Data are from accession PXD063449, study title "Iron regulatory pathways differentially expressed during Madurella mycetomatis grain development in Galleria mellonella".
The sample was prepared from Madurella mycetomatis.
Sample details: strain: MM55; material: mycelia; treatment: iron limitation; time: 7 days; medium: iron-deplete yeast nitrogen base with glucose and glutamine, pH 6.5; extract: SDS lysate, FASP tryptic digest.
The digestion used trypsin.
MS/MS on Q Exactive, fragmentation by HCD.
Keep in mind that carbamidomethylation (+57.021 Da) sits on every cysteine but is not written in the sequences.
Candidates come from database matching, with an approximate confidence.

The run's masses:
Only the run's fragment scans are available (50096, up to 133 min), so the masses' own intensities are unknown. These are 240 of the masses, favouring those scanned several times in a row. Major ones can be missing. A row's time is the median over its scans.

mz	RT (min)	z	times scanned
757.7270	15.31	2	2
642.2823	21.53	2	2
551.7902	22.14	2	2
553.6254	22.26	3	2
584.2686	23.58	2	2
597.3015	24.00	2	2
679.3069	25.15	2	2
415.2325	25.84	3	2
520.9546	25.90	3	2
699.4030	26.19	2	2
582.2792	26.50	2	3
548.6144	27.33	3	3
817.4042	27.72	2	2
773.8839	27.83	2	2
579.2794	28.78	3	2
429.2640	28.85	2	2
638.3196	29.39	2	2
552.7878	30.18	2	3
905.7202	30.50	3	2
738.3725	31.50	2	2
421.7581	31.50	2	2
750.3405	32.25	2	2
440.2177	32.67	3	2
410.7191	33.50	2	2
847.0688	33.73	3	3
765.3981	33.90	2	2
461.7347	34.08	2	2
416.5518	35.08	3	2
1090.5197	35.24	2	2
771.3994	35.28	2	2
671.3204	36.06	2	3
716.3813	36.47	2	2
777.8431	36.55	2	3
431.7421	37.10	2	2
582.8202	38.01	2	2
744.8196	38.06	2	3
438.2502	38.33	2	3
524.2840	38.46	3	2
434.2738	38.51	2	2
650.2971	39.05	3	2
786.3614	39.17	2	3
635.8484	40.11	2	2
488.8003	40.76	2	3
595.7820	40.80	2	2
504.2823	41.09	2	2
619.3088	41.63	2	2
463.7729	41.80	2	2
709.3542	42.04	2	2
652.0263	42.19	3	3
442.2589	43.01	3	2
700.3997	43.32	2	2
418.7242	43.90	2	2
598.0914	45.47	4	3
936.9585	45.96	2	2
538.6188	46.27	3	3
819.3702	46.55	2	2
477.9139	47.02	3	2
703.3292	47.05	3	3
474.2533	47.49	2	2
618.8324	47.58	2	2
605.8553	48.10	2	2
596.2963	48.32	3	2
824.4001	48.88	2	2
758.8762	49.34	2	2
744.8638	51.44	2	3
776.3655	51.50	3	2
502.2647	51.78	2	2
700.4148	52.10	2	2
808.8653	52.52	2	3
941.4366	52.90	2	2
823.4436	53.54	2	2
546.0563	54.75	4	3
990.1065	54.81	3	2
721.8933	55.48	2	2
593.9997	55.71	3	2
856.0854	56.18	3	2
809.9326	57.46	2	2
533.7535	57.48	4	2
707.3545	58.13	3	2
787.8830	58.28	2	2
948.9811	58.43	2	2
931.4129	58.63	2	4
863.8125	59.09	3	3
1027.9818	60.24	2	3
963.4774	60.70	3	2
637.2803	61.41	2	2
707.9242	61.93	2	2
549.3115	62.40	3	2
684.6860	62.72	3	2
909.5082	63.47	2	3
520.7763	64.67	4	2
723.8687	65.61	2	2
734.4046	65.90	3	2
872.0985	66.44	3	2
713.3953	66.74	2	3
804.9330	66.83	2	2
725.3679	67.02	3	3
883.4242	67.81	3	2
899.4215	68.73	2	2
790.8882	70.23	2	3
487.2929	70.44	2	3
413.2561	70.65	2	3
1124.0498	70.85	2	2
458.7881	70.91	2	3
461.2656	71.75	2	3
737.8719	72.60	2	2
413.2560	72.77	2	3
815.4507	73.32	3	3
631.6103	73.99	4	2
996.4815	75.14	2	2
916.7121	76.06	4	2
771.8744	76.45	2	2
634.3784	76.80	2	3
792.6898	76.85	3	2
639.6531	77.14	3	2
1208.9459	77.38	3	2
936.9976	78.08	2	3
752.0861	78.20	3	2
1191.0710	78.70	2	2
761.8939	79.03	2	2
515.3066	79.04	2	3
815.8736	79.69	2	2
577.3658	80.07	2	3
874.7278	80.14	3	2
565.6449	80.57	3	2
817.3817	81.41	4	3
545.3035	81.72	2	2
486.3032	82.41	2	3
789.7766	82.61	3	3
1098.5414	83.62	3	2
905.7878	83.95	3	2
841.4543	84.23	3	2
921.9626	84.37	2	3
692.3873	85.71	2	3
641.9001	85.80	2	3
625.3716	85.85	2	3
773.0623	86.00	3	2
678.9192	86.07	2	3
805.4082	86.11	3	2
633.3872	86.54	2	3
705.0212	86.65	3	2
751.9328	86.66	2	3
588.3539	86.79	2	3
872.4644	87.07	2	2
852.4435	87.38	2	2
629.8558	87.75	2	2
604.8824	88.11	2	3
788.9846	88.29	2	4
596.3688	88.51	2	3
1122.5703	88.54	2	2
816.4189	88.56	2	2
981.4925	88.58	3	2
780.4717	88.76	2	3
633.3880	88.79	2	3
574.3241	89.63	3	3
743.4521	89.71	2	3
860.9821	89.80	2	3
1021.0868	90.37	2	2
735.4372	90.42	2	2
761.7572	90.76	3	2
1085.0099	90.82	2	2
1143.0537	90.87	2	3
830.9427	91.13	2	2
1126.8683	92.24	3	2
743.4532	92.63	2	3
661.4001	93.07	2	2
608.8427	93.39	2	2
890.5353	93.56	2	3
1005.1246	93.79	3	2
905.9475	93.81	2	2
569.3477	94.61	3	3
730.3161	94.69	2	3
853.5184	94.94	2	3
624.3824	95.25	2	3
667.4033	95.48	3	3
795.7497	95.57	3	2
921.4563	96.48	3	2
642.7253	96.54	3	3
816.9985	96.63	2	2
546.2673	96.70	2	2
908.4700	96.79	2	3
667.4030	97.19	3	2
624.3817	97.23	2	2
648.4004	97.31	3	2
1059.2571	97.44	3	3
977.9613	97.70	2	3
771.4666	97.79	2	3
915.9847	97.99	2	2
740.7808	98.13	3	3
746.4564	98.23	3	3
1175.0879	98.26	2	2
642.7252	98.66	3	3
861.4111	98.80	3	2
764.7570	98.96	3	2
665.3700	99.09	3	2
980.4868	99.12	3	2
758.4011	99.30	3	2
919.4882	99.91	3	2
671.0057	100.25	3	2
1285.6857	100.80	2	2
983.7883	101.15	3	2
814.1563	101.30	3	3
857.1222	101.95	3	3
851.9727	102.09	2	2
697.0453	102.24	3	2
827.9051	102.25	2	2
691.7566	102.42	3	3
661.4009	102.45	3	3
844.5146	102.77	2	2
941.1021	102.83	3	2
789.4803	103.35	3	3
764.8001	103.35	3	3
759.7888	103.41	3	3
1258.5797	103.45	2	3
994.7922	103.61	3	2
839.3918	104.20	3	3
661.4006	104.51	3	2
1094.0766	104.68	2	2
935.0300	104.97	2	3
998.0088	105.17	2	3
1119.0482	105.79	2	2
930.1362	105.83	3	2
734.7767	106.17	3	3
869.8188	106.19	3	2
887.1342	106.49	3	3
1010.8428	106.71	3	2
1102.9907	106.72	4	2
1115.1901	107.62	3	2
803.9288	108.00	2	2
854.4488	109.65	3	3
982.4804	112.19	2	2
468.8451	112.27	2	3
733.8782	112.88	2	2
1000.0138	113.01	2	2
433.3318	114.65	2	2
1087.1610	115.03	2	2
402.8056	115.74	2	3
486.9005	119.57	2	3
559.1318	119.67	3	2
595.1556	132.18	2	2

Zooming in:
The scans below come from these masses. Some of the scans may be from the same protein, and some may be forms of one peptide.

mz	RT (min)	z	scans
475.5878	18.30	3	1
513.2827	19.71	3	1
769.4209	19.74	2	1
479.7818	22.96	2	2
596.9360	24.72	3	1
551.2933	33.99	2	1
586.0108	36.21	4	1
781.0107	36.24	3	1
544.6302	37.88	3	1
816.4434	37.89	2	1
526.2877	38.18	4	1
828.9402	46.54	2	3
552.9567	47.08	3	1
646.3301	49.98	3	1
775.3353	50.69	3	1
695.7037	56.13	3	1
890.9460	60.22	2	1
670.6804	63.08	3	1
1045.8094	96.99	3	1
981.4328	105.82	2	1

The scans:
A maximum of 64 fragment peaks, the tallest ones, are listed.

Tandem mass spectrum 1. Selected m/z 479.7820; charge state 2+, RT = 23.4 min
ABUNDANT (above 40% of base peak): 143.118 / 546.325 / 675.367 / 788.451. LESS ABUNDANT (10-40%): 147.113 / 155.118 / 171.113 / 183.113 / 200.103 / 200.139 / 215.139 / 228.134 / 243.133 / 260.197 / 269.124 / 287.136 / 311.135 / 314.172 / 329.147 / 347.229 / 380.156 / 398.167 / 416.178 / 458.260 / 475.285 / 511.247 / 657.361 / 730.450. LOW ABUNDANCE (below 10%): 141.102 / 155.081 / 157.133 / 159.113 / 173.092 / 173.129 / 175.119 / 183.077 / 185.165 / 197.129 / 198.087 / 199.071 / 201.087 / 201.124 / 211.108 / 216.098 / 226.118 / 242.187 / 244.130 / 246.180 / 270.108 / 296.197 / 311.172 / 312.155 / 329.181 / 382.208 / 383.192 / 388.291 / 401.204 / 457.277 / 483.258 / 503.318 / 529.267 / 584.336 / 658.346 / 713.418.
Proposed sequence: AVIEAQSIK
Confidence: 0.99
Protein: Septin spn4 (MMYC01_207861, A0A175VQ88)
Peak labels:
- y1, 147.113
- y2, 260.197
- y3, 347.229
- y4, 475.285
- y5, 546.325
- y6, 675.367
- y7, 788.451
- b2, 171.113
- y2-H2O, 242.187
- y4-H2O, 457.277
- y4-NH3, 458.260
- y6-H2O, 657.361
- y6-NH3, 658.346
- y6-H2O²⁺, 329.181
- a2, 143.118
- int EA-CO, 173.092
- int SI-CO, 173.129
- int EA-H2O, 183.077
- int SI-H2O, 183.113
- int QS-H2O, 198.087
- int AQ, 200.103
- int EA, 201.087
- int SI, 201.124
- int IE-CO, 215.139
- int QS, 216.098
- int IE, 243.133
- int AQS-H2O, 269.124
- int AQS, 287.136
- int EAQ-H2O, 311.135
- int IEA, 314.172
- int EAQ, 329.147
- int EAQS, 416.178

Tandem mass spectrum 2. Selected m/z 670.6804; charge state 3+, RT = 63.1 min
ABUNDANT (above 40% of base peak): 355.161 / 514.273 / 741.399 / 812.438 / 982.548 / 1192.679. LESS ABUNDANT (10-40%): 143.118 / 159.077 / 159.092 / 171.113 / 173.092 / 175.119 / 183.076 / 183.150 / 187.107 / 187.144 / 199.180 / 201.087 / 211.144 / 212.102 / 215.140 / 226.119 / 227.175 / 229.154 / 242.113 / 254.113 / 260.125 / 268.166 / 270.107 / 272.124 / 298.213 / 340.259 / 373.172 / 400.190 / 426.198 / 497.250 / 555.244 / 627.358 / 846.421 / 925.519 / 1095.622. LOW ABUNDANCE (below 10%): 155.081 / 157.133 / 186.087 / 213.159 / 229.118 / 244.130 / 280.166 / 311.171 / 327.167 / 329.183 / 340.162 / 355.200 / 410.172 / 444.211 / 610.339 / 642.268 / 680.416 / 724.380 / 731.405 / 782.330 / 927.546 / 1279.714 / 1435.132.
Proposed sequence: (ac)-ASATAESASPIGIANLPNQR
Confidence: 0.99
Protein: Septin spn4 (MMYC01_207861, A0A175VQ88)
Peak labels:
- y1, 175.119
- y4, 514.273
- y5, 627.358
- y6, 741.399
- y7, 812.438
- y8, 925.519
- y9, 982.548
- y10, 1095.622
- y11, 1192.679
- y12, 1279.714
- b2, 201.087
- b3, 272.124
- b4, 373.172
- b5, 444.211
- y3-NH3, 400.190
- y4-NH3, 497.250
- y6-NH3, 724.380
- b2-H2O, 183.076
- b3-H2O, 254.113
- b4-H2O, 355.161
- b5-H2O, 426.198
- b6-H2O, 555.244
- b7-H2O, 642.268
- a2, 173.092
- a3, 244.130
- int IG-CO, 143.118
- int SA, 159.077
- int IG, 171.113
- int PI-CO, 183.150
- int AN, 186.087
- int PI, 211.144
- int PN, 212.102
- int SAT-H2O, 242.113
- int SAT, 260.125
- int PIG, 268.166
- int PNQ, 340.162
- int SPIG, 355.200

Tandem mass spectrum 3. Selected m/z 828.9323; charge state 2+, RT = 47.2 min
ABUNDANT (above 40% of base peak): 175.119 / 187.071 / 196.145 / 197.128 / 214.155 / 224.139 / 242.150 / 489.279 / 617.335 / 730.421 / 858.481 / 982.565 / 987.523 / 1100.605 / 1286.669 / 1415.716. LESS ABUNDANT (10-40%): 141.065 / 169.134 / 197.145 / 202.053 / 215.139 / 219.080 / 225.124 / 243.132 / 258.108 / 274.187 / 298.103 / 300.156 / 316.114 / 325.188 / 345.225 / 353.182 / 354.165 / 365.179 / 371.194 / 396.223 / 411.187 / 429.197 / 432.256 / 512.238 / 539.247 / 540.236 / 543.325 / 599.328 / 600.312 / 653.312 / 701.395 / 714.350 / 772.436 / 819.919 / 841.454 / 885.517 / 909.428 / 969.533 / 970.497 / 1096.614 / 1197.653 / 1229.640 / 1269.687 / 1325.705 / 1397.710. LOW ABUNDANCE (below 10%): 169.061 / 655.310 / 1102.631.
Proposed sequence: QLEGELEQLQGSAVR
Confidence: 0.99
Protein: Septin spn4 (MMYC01_207861, A0A175VQ88)
Peak labels:
- y1, 175.119
- y2, 274.187
- y3, 345.225
- y4, 432.256
- y5, 489.279
- y6, 617.335
- y7, 730.421
- y8, 858.481
- y9, 987.523
- y10, 1100.605
- y11, 1229.640
- y12, 1286.669
- y13, 1415.716
- b2, 242.150
- b3, 371.194
- y6-H2O, 599.328
- y6-NH3, 600.312
- y8-NH3, 841.454
- y9-NH3, 970.497
- y13-H2O, 1397.710
- b2-H2O, 224.139
- b2-NH3, 225.124
- b3-H2O, 353.182
- b3-NH3, 354.165
- b4-NH3, 411.187
- b5-H2O, 539.247
- b5-NH3, 540.236
- b6-NH3, 653.312
- b8-H2O, 909.428
- a2, 214.155
- precursor-H2O²⁺, 819.919
- int EG-H2O, 169.061
- int EG, 187.071
- int LE-CO, 215.139
- int LE, 243.132
- int EQ, 258.108
- int EGE-H2O, 298.103
- int LEG, 300.156
- int EGE, 316.114
- int LEGE, 429.197

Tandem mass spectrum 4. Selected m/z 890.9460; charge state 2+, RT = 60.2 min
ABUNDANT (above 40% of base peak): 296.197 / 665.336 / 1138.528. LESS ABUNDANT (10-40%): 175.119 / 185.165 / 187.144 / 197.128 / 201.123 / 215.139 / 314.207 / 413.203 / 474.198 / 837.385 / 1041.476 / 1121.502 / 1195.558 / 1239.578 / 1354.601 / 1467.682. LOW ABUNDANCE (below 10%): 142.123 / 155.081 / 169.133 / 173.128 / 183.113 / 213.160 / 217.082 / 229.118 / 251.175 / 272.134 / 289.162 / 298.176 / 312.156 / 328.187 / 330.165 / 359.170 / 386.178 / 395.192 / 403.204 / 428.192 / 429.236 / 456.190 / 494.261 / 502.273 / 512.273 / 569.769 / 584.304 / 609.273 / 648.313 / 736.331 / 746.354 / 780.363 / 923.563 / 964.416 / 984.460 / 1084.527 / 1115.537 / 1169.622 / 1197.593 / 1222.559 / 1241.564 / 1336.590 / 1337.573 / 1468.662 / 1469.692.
Proposed sequence: LTVIDTPGFGDYVNNR
Confidence: 0.99
Protein: Septin spn4 (MMYC01_207861, A0A175VQ88)
Peak labels:
- y1, 175.119
- y2, 289.162
- y3, 403.204
- y4, 502.273
- y5, 665.336
- y6, 780.363
- y7, 837.385
- y8, 984.460
- y9, 1041.476
- y10, 1138.528
- y10²⁺, 569.769
- y11, 1239.578
- y12, 1354.601
- y13, 1467.682
- b2, 215.139
- b3, 314.207
- y2-NH3, 272.134
- y3-NH3, 386.178
- y5-NH3, 648.313
- y10-NH3, 1121.502
- y11-NH3, 1222.559
- y12-H2O, 1336.590
- y12-NH3, 1337.573
- b2-H2O, 197.128
- b3-H2O, 296.197
- a2, 187.144
- int PG, 155.081
- int TV-CO, 173.128
- int TV-H2O, 183.113
- int VI-CO, 185.165
- int TV, 201.123
- int VI, 213.160
- int DT, 217.082
- int ID, 229.118
- int IDT-H2O, 312.156
- int VID, 328.187
- int IDT, 330.165
- int PGFG, 359.170
- int TVID, 429.236
- int PGFGD, 474.198

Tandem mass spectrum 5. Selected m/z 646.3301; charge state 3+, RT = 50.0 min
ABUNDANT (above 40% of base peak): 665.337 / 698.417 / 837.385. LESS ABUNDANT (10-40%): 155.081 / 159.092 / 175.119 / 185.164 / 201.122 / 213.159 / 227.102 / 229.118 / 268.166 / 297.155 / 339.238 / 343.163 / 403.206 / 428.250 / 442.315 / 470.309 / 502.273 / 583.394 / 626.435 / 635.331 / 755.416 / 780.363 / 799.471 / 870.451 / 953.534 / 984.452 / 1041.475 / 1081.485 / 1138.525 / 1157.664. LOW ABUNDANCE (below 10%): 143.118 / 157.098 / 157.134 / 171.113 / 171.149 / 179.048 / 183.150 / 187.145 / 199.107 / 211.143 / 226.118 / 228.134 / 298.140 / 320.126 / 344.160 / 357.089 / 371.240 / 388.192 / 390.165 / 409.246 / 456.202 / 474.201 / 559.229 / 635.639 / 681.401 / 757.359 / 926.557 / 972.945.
Relative to scan 4, this peptide measures about 156.09 Da heavier. Shared peaks include scan 4's y3, y4, y5, y6, y7, y8, y9 and y10. Moved by the same mass: that scan's b2 to 371.240 (b3 here), b3 to 470.309 (b4 here).
Proposed sequence: RLTVIDTPGFGDYVNNR
Confidence: 0.90
Protein: Septin spn4 (MMYC01_207861, A0A175VQ88)
Peak labels:
- y1, 175.119
- y3, 403.206
- y4, 502.273
- y5, 665.337
- y6, 780.363
- y7, 837.385
- y8, 984.452
- y9, 1041.475
- y10, 1138.525
- b3, 371.240
- b4, 470.309
- b5, 583.394
- b6, 698.417
- b7, 799.471
- b9, 953.534
- a4, 442.315
- int PG, 155.081
- int TP-CO, 171.113
- int VI-CO, 185.164
- int TP, 199.107
- int TV, 201.122
- int VI, 213.159
- int ID, 229.118
- int FGD, 320.126
- int PGFGD, 474.201

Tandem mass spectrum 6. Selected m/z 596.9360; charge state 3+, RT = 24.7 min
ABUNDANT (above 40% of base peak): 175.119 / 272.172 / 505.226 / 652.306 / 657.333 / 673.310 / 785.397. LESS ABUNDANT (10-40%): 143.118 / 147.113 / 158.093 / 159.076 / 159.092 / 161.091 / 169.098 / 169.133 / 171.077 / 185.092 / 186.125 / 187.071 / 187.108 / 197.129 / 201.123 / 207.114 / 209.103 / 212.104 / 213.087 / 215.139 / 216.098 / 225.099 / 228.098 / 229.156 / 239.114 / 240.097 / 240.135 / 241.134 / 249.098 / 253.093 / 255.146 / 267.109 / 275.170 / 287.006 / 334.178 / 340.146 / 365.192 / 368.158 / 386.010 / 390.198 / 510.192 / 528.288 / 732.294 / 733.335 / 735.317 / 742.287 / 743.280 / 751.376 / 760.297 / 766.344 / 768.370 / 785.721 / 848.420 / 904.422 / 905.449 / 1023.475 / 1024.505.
Proposed sequence: DQHESYMLQEQQPR
Confidence: 0.99
Protein: Septin spn4 (MMYC01_207861, A0A175VQ88)
Peak labels:
- y1, 175.119
- y2, 272.172
- y4, 528.288
- y5, 657.333
- y6, 785.397
- b4, 510.192
- b6, 760.297
- y1-NH3, 158.093
- y2-NH3, 255.146
- y6-NH3, 768.370
- b6-H2O, 742.287
- a2, 216.098
- a6, 732.294

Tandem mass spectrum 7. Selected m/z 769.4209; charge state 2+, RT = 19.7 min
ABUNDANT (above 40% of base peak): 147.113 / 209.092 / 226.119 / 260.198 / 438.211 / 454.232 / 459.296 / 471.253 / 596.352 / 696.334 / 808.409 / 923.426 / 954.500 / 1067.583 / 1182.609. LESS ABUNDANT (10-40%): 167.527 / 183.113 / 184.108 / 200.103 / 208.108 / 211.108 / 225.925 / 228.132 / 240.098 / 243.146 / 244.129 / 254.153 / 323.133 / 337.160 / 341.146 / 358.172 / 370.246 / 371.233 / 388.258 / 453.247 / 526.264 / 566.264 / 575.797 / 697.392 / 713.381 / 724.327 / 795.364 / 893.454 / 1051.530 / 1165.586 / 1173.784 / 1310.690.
Proposed sequence: LNKDLEQTHAQIK
Confidence: 0.99
Protein: Septin spn4 (MMYC01_207861, A0A175VQ88)
Peak labels:
- y1, 147.113
- y2, 260.198
- y3, 388.258
- y4, 459.296
- y5, 596.352
- y6, 697.392
- y8, 954.500
- y9, 1067.583
- y10, 1182.609
- y11, 1310.690
- b2, 228.132
- b4, 471.253
- b6, 713.381
- b10²⁺, 575.797
- y3-H2O, 370.246
- y3-NH3, 371.233
- y10-NH3, 1165.586
- b2-NH3, 211.108
- b4-H2O, 453.247
- b4-NH3, 454.232
- int AQ, 200.103
- int NK, 243.146
- int KD, 244.129
- int HAQ, 337.160
- int NKD, 358.172
- int QTHA, 438.211

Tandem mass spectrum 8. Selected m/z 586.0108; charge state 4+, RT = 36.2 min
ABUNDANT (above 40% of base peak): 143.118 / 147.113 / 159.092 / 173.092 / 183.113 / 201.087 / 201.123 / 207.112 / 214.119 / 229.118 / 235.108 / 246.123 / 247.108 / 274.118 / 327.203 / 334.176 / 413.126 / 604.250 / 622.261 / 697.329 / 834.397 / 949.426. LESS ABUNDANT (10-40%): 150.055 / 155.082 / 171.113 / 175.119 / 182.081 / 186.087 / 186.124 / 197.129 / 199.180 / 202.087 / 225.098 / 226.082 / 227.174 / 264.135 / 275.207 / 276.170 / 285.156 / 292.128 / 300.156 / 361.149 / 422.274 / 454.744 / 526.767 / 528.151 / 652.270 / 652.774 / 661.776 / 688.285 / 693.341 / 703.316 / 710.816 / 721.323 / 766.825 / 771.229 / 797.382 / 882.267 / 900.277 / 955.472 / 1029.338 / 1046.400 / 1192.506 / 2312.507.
Proposed sequence: QYSWGVAEVENEDHCDFKK
Confidence: 0.99
Protein: Septin spn4 (MMYC01_207861, A0A175VQ88)
Peak labels:
- y1, 147.113
- y2, 275.207
- y3, 422.274
- y5, 697.329
- y6, 834.397
- y7, 949.426
- y9, 1192.506
- y11²⁺, 710.816
- b2, 292.128
- b5, 622.261
- b6, 721.323
- y10-H2O²⁺, 652.270
- y10-NH3²⁺, 652.774
- y12-NH3²⁺, 766.825
- b2-H2O, 274.118
- b3-H2O, 361.149
- b5-H2O, 604.250
- b6-H2O, 703.316
- a2, 264.135
- int VAE, 300.156
- int DHC, 413.126
- int DHCD, 528.151
- Imm-W, 159.092

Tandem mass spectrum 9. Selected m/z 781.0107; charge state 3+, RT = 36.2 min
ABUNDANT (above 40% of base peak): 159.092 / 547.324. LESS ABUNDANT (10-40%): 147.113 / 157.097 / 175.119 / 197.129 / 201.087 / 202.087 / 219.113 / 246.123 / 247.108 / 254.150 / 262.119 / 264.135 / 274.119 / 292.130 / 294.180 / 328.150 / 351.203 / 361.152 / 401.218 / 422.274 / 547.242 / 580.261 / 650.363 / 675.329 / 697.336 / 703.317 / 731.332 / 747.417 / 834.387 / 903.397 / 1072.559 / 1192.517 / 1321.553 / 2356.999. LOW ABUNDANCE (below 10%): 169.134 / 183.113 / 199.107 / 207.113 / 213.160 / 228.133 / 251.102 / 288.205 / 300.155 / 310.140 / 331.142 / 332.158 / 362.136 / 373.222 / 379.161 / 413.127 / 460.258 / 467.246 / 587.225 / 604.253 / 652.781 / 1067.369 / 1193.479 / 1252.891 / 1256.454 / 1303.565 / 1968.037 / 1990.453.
The same neutral mass as scan 8, at another charge and at about the same time. Recurring here: scan 8's b2, y1, y3, y5, y6 and y9.
Proposed sequence: QYSWGVAEVENEDHCDFKK
Confidence: 0.90
Protein: Septin spn4 (MMYC01_207861, A0A175VQ88)
Peak labels:
- y1, 147.113
- y3, 422.274
- y5, 697.336
- y6, 834.387
- y9, 1192.517
- y10, 1321.553
- b2, 292.130
- b3, 379.161
- b2-H2O, 274.119
- b3-H2O, 361.152
- b3-NH3, 362.136
- b5-H2O, 604.253
- b6-H2O, 703.317
- b8-H2O, 903.397
- a2, 264.135
- int GVA, 228.133
- int VAE, 300.155
- int SWG, 331.142
- int DHC, 413.127
- Imm-W, 159.092

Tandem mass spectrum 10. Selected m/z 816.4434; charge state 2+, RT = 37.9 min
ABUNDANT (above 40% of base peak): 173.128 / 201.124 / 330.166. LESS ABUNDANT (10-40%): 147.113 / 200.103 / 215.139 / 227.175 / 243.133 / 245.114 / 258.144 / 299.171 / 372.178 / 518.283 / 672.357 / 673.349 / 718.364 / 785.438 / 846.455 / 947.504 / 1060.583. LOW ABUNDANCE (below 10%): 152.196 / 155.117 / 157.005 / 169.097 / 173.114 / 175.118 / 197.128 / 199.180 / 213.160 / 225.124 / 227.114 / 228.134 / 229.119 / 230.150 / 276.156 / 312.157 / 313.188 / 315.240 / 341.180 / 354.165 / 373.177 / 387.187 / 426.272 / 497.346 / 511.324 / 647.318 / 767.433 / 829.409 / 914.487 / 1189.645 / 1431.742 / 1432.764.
Proposed sequence: TVEIEITKAELEEK
Confidence: 0.99
Protein: Septin spn4 (MMYC01_207861, A0A175VQ88)
Peak labels:
- y1, 147.113
- y2, 276.156
- y4, 518.283
- y5, 647.318
- y6, 718.364
- y7, 846.455
- y8, 947.504
- y9, 1060.583
- y10, 1189.645
- y12, 1431.742
- b2, 201.124
- b3, 330.166
- y2-H2O, 258.144
- y3-H2O, 387.187
- b3-H2O, 312.157
- a2, 173.128
- int IT-H2O, 197.128
- int IT, 215.139
- int EI-H2O, 225.124
- int VE, 229.119
- int TK, 230.150
- int EI, 243.133
- int EIE-H2O, 354.165
- int EIE, 372.178

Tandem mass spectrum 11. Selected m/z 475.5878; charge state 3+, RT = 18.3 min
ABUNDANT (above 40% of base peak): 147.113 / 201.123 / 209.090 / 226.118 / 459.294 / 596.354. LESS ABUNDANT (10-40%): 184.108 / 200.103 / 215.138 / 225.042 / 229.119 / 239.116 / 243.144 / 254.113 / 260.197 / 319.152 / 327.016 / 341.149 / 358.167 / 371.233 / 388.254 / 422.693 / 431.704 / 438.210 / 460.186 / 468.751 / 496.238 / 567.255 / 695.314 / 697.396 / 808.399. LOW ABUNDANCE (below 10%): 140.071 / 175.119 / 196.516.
Relative to scan 7, the neutral mass is about 113.09 Da lighter. The peaks in common include that scan's y1, y2, y3, y4, y5 and y6. Moved by the same mass: that scan's b4 to 358.167 (b3 here).
Proposed sequence: NKDLEQTHAQIK
Confidence: 0.99
Protein: Septin spn4 (MMYC01_207861, A0A175VQ88)
Peak labels:
- y1, 147.113
- y2, 260.197
- y3, 388.254
- y4, 459.294
- y5, 596.354
- y6, 697.396
- b2, 243.144
- b3, 358.167
- y3-NH3, 371.233
- y8-H2O²⁺, 468.751
- b2-NH3, 226.118
- b3-NH3, 341.149
- int QTHA, 438.210

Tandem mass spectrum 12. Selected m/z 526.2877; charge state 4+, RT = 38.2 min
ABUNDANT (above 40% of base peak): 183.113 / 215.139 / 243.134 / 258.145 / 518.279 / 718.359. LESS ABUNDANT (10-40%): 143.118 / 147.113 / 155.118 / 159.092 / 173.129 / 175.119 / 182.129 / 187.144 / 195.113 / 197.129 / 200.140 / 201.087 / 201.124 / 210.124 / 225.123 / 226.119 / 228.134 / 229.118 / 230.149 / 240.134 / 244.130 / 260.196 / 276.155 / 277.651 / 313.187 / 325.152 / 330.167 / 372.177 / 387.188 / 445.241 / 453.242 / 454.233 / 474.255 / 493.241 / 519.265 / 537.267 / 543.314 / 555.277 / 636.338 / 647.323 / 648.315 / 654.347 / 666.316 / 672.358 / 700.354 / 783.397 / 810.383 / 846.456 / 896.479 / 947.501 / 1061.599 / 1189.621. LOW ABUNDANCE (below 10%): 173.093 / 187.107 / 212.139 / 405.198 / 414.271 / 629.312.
Against scan 10, the neutral mass is about 470.25 Da heavier. Recurring here: scan 10's y1, y2, y4, y5, y6, y7, y8 and y10.
Proposed sequence: QVDKTVEIEITKAELEEK
Confidence: 0.99
Protein: Septin spn4 (MMYC01_207861, A0A175VQ88)
Peak labels:
- y1, 147.113
- y2, 276.155
- y3, 405.198
- y4, 518.279
- y5, 647.323
- y6, 718.359
- y7, 846.456
- y8, 947.501
- y8²⁺, 474.255
- y10, 1189.621
- b2, 228.134
- y2-H2O, 258.145
- y3-H2O, 387.188
- y5-H2O, 629.312
- y6-H2O, 700.354
- b2-H2O, 210.124
- b3-H2O, 325.152
- b4-H2O, 453.242
- b4-NH3, 454.233
- b5-NH3, 555.277
- b5-H2O²⁺, 277.651
- b6-NH3, 654.347
- b7-NH3, 783.397
- b8-NH3, 896.479
- a2, 200.140
- int AE-CO, 173.093
- int TV-CO, 173.129
- int TV-H2O, 183.113
- int IT-CO, 187.144
- int IT-H2O, 197.129
- int AE, 201.087
- int TV, 201.124
- int KT-H2O, 212.139
- int IT, 215.139
- int EI-H2O, 225.123
- int VE, 229.118
- int KT, 230.149
- int EI, 243.134
- int DK, 244.130
- int TVE, 330.167
- int EIE, 372.177
- int ITKA, 414.271

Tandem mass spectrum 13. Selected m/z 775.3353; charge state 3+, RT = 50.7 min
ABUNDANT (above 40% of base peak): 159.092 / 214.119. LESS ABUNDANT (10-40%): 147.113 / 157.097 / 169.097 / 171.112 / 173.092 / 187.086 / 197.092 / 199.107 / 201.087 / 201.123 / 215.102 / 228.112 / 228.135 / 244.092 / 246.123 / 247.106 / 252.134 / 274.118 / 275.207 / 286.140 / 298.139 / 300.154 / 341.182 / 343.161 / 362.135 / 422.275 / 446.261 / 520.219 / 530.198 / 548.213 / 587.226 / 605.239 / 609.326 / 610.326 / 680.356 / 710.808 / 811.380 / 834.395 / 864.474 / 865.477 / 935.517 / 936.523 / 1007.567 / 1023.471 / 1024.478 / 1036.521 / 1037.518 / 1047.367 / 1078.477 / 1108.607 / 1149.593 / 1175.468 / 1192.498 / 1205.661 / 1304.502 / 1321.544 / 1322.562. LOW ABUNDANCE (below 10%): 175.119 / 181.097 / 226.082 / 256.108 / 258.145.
Compared with scan 9, the neutral mass is about 17.03 Da lighter. Shared peaks include scan 9's y1, y3, y6, y9 and y10. Shifted by that mass: that scan's b3 to 362.135.
Proposed sequence: (pyro)-QYSWGVAEVENEDHCDFKK
Confidence: 0.99
Protein: Septin spn4 (MMYC01_207861, A0A175VQ88)
Peak labels:
- y1, 147.113
- y2, 275.207
- y3, 422.275
- y6, 834.395
- y9, 1192.498
- y10, 1321.544
- y11²⁺, 710.808
- b3, 362.135
- b4, 548.213
- b5, 605.239
- y9-NH3, 1175.468
- b4-H2O, 530.198
- b5-H2O, 587.226
- a2, 247.106
- a4, 520.219
- int GVA, 228.135
- int VAE, 300.154
- int VEN, 343.161
- Imm-W, 159.092

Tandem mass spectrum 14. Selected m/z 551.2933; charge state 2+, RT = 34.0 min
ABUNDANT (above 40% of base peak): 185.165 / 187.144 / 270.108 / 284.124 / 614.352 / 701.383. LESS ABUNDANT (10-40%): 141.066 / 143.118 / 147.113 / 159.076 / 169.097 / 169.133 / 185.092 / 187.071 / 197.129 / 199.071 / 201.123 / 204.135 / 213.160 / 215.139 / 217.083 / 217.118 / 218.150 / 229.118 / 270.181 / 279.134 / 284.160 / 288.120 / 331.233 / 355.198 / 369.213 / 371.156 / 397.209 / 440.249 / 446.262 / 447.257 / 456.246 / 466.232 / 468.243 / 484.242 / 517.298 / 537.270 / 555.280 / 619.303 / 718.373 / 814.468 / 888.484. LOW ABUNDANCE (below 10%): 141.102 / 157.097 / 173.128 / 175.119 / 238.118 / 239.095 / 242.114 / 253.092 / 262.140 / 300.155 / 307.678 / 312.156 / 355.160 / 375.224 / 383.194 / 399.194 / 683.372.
Proposed sequence: ADTLSPADLAK
Confidence: 0.99
Protein: Septin spn4 (MMYC01_207861, A0A175VQ88)
Peak labels:
- y1, 147.113
- y2, 218.150
- y3, 331.233
- y4, 446.262
- y5, 517.298
- y6, 614.352
- y6²⁺, 307.678
- y7, 701.383
- y8, 814.468
- b2, 187.071
- b3, 288.120
- y2-NH3, 201.123
- y7-H2O, 683.372
- b3-H2O, 270.108
- b4-H2O, 383.194
- a2, 159.076
- int PAD, 284.124
- int ADL, 300.155
- int LSPA, 369.213
- int SPAD, 371.156
- int PADL, 397.209
- int PADLA, 468.243

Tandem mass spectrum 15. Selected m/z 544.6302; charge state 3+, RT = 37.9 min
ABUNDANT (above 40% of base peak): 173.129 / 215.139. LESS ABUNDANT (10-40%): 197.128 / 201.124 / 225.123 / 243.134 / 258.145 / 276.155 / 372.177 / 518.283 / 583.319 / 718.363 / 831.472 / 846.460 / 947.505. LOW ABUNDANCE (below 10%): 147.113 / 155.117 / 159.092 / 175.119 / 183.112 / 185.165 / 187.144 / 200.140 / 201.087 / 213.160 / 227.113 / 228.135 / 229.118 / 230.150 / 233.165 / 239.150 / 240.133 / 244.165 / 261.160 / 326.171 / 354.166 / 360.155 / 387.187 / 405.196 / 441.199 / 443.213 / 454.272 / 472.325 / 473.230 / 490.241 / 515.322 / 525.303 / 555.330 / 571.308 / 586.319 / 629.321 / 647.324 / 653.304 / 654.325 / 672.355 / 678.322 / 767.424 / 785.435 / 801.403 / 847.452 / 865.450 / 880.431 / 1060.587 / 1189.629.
Same neutral mass as scan 10, in a different charge state and at about the same time. Recurring here: that scan's y2, y4, y5, y6, y7, y8, y9 and y10.
Proposed sequence: TVEIEITKAELEEK
Confidence: 0.99
Protein: Septin spn4 (MMYC01_207861, A0A175VQ88)
Peak labels:
- y1, 147.113
- y2, 276.155
- y3, 405.196
- y4, 518.283
- y5, 647.324
- y6, 718.363
- y7, 846.460
- y8, 947.505
- y9, 1060.587
- y10, 1189.629
- b2, 201.124
- y2-H2O, 258.145
- y3-H2O, 387.187
- y10-H2O²⁺, 586.319
- b2-H2O, 183.112
- a2, 173.129
- int IT-CO, 187.144
- int IT-H2O, 197.128
- int KA, 200.140
- int AE, 201.087
- int IT, 215.139
- int EI-H2O, 225.123
- int VE, 229.118
- int TK, 230.150
- int EI, 243.134
- int EIE-H2O, 354.166
- int EIE, 372.177
- int AELE, 443.213

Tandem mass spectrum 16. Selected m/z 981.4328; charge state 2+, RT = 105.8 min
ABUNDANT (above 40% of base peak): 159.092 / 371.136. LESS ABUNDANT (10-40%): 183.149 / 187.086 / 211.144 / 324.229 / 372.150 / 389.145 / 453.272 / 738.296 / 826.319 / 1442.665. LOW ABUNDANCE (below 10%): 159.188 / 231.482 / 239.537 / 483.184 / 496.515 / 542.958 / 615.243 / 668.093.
Proposed sequence: DSWMPIIEFLDDQHES
Confidence: 0.90
Protein: Septin spn4 (MMYC01_207861, A0A175VQ88)
Peak labels:
- y3, 372.150
- y5, 615.243
- y12, 1442.665
- b3, 389.145
- y4-NH3, 483.184
- y7-NH3, 826.319
- b3-H2O, 371.136
- int PI-CO, 183.149
- int PI, 211.144
- int PII, 324.229
- int PIIE, 453.272
- Imm-W, 159.092

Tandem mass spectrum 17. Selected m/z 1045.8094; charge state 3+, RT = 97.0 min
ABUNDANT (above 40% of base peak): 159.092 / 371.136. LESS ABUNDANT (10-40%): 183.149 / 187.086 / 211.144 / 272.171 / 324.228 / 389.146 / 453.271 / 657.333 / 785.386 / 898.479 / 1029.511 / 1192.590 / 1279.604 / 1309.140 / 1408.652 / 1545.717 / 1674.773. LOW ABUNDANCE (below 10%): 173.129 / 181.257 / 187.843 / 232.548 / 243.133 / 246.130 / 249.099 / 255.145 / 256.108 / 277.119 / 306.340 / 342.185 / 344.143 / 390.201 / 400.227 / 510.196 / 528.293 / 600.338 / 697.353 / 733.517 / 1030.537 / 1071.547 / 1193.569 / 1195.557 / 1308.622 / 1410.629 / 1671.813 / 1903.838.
Against scan 6, the neutral mass is about 1346.62 Da heavier. Recurring here: scan 6's y2, y4, y5 and y6.
Proposed sequence: DSWMPIIEFLDDQHESYMLQEQQPR
Confidence: 0.99
Protein: Septin spn4 (MMYC01_207861, A0A175VQ88)
Peak labels:
- y2, 272.171
- y3, 400.227
- y4, 528.293
- y5, 657.333
- y6, 785.386
- y7, 898.479
- y8, 1029.511
- y9, 1192.590
- y10, 1279.604
- y11, 1408.652
- y12, 1545.717
- y15, 1903.838
- y21²⁺, 1308.622
- b3, 389.146
- y2-NH3, 255.145
- b3-H2O, 371.136
- int PI-CO, 183.149
- int PI, 211.144
- int IE, 243.133
- int EF, 277.119
- int PII, 324.228
- int MPI, 342.185
- int LDD, 344.143
- int IEF, 390.201
- int PIIE, 453.271
- int DQHE, 510.196
- int PIIEF, 600.338
- Imm-W, 159.092

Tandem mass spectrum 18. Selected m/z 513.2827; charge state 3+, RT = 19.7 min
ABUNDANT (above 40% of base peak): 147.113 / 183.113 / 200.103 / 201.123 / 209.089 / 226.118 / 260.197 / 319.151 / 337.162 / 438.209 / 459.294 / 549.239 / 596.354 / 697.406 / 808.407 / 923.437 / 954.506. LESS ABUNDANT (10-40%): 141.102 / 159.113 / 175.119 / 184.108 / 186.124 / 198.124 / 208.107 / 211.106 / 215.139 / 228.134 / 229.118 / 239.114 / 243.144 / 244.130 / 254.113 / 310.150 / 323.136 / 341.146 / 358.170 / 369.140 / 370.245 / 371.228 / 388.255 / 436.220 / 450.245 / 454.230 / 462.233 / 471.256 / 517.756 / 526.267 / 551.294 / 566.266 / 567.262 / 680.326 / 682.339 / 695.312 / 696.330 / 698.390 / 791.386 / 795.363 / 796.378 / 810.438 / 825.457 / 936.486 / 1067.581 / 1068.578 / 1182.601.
The same neutral mass as scan 7, at another charge and at about the same time. Shared peaks include that scan's y2, y3, y4, y5, y6, y8, y9 and y10.
Proposed sequence: LNKDLEQTHAQIK
Confidence: 0.99
Protein: Septin spn4 (MMYC01_207861, A0A175VQ88)
Peak labels:
- y1, 147.113
- y2, 260.197
- y3, 388.255
- y4, 459.294
- y5, 596.354
- y6, 697.406
- y7, 825.457
- y8, 954.506
- y9, 1067.581
- y10, 1182.601
- b2, 228.134
- b4, 471.256
- y3-H2O, 370.245
- y3-NH3, 371.228
- y8-H2O, 936.486
- b2-NH3, 211.106
- b4-NH3, 454.230
- int THA, 310.150
- int HAQ, 337.162
- int NKD, 358.170
- int QTHA, 438.209
- int HAQI, 450.245
- y9 isotope, 1068.578

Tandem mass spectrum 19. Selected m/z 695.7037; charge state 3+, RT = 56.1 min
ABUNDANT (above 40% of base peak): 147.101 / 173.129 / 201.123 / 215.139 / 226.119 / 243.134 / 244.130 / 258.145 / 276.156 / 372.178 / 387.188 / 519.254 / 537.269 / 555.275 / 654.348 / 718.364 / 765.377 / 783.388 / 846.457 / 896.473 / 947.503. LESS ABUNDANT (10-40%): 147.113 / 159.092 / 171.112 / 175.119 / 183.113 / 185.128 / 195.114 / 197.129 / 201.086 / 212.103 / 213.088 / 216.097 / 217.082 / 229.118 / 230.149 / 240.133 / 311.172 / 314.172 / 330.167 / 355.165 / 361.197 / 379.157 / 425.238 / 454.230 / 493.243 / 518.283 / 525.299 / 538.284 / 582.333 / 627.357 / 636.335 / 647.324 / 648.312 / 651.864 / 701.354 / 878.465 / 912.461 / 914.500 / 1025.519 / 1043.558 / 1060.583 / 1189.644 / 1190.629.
Against scan 12, the neutral mass is about 17.03 Da lighter. The peaks in common include that scan's y1, y2, y4, y5, y6, y7, y8 and y10.
Proposed sequence: (pyro)-QVDKTVEIEITKAELEEK
Confidence: 0.99
Protein: Septin spn4 (MMYC01_207861, A0A175VQ88)
Peak labels:
- y1, 147.113
- y2, 276.156
- y4, 518.283
- y5, 647.324
- y6, 718.364
- y7, 846.457
- y8, 947.503
- y9, 1060.583
- y10, 1189.644
- y11²⁺, 651.864
- b4, 454.230
- b5, 555.275
- b6, 654.348
- b7, 783.388
- b8, 896.473
- b9, 1025.519
- y2-H2O, 258.145
- y3-H2O, 387.188
- y9-NH3, 1043.558
- b5-H2O, 537.269
- b6-H2O, 636.335
- b7-H2O, 765.377
- b8-H2O, 878.465
- a2, 183.113
- int TV-CO, 173.129
- int IT-H2O, 197.129
- int AE, 201.086
- int TV, 201.123
- int IT, 215.139
- int VE, 229.118
- int KT, 230.149
- int EI, 243.134
- int DK, 244.130
- int AEL, 314.172
- int TVE, 330.167
- int EIE, 372.178

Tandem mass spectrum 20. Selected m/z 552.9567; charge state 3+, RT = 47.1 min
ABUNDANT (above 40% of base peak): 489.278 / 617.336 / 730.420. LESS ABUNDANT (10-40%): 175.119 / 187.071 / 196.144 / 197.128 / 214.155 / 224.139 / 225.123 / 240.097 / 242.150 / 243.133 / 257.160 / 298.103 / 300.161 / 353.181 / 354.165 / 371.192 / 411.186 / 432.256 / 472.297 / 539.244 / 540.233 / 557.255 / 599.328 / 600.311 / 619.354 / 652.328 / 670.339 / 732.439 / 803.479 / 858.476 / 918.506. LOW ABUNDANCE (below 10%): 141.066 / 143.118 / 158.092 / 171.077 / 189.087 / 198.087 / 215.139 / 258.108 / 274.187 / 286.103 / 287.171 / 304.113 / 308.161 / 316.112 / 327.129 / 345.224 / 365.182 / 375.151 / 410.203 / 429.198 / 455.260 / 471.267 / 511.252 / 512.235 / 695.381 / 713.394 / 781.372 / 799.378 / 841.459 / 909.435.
Same neutral mass as scan 3, in a different charge state and at about the same time. Shared peaks include scan 3's y1, y2, y3, y4, y5, y6, y7 and y8.
Proposed sequence: QLEGELEQLQGSAVR
Confidence: 0.99
Protein: Septin spn4 (MMYC01_207861, A0A175VQ88)
Peak labels:
- y1, 175.119
- y2, 274.187
- y3, 345.224
- y4, 432.256
- y5, 489.278
- y6, 617.336
- y7, 730.420
- y8, 858.476
- b2, 242.150
- b3, 371.192
- b5, 557.255
- b6, 670.339
- b7, 799.378
- y1-NH3, 158.092
- y2-NH3, 257.160
- y5-H2O, 471.267
- y6-H2O, 599.328
- y6-NH3, 600.311
- y7-NH3, 713.394
- y8-NH3, 841.459
- b2-H2O, 224.139
- b2-NH3, 225.123
- b3-H2O, 353.181
- b3-NH3, 354.165
- b4-H2O, 410.203
- b4-NH3, 411.186
- b5-H2O, 539.244
- b5-NH3, 540.233
- b6-H2O, 652.328
- b7-H2O, 781.372
- b8-H2O, 909.435
- a2, 214.155
- int EG, 187.071
- int LE-CO, 215.139
- int EQ-H2O, 240.097
- int LE, 243.133
- int EQ, 258.108
- int EGE-H2O, 298.103
- int EGE, 316.112
- int LEGE, 429.198

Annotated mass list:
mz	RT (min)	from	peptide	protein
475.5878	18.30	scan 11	NKDLEQTHAQIK	Septin spn4 (A0A175VQ88)
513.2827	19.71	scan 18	LNKDLEQTHAQIK	Septin spn4 (A0A175VQ88)
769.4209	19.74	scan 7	LNKDLEQTHAQIK	Septin spn4 (A0A175VQ88)
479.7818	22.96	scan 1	AVIEAQSIK	Septin spn4 (A0A175VQ88)
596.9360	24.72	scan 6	DQHESYMLQEQQPR	Septin spn4 (A0A175VQ88)
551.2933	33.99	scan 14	ADTLSPADLAK	Septin spn4 (A0A175VQ88)
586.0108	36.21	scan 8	QYSWGVAEVENEDHCDFKK	Septin spn4 (A0A175VQ88)
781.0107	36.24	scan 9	QYSWGVAEVENEDHCDFKK	Septin spn4 (A0A175VQ88)
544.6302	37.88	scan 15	TVEIEITKAELEEK	Septin spn4 (A0A175VQ88)
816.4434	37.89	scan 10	TVEIEITKAELEEK	Septin spn4 (A0A175VQ88)
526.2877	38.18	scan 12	QVDKTVEIEITKAELEEK	Septin spn4 (A0A175VQ88)
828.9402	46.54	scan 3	QLEGELEQLQGSAVR	Septin spn4 (A0A175VQ88)
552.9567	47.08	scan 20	QLEGELEQLQGSAVR	Septin spn4 (A0A175VQ88)
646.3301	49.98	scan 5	RLTVIDTPGFGDYVNNR	Septin spn4 (A0A175VQ88)
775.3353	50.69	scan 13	(pyro)-QYSWGVAEVENEDHCDFKK	Septin spn4 (A0A175VQ88)
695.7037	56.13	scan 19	(pyro)-QVDKTVEIEITKAELEEK	Septin spn4 (A0A175VQ88)
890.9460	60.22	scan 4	LTVIDTPGFGDYVNNR	Septin spn4 (A0A175VQ88)
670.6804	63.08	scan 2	(ac)-ASATAESASPIGIANLPNQR	Septin spn4 (A0A175VQ88)
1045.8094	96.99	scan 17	DSWMPIIEFLDDQHESYMLQEQQPR	Septin spn4 (A0A175VQ88)
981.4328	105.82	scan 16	DSWMPIIEFLDDQHES	Septin spn4 (A0A175VQ88)

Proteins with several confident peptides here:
- Scans 1, 2, 3, 4, 5, 6, 7, 8, 9, 10, 11, 12, 13, 14, 15, 16, 17, 18, 19 and 20: 14 peptides of Septin spn4 (MMYC01_207861, A0A175VQ88). These scans cover residues 2-21, 69-86, 91-132, 179-189, 196-204, 251-269 and 353-380 of its 385 residues.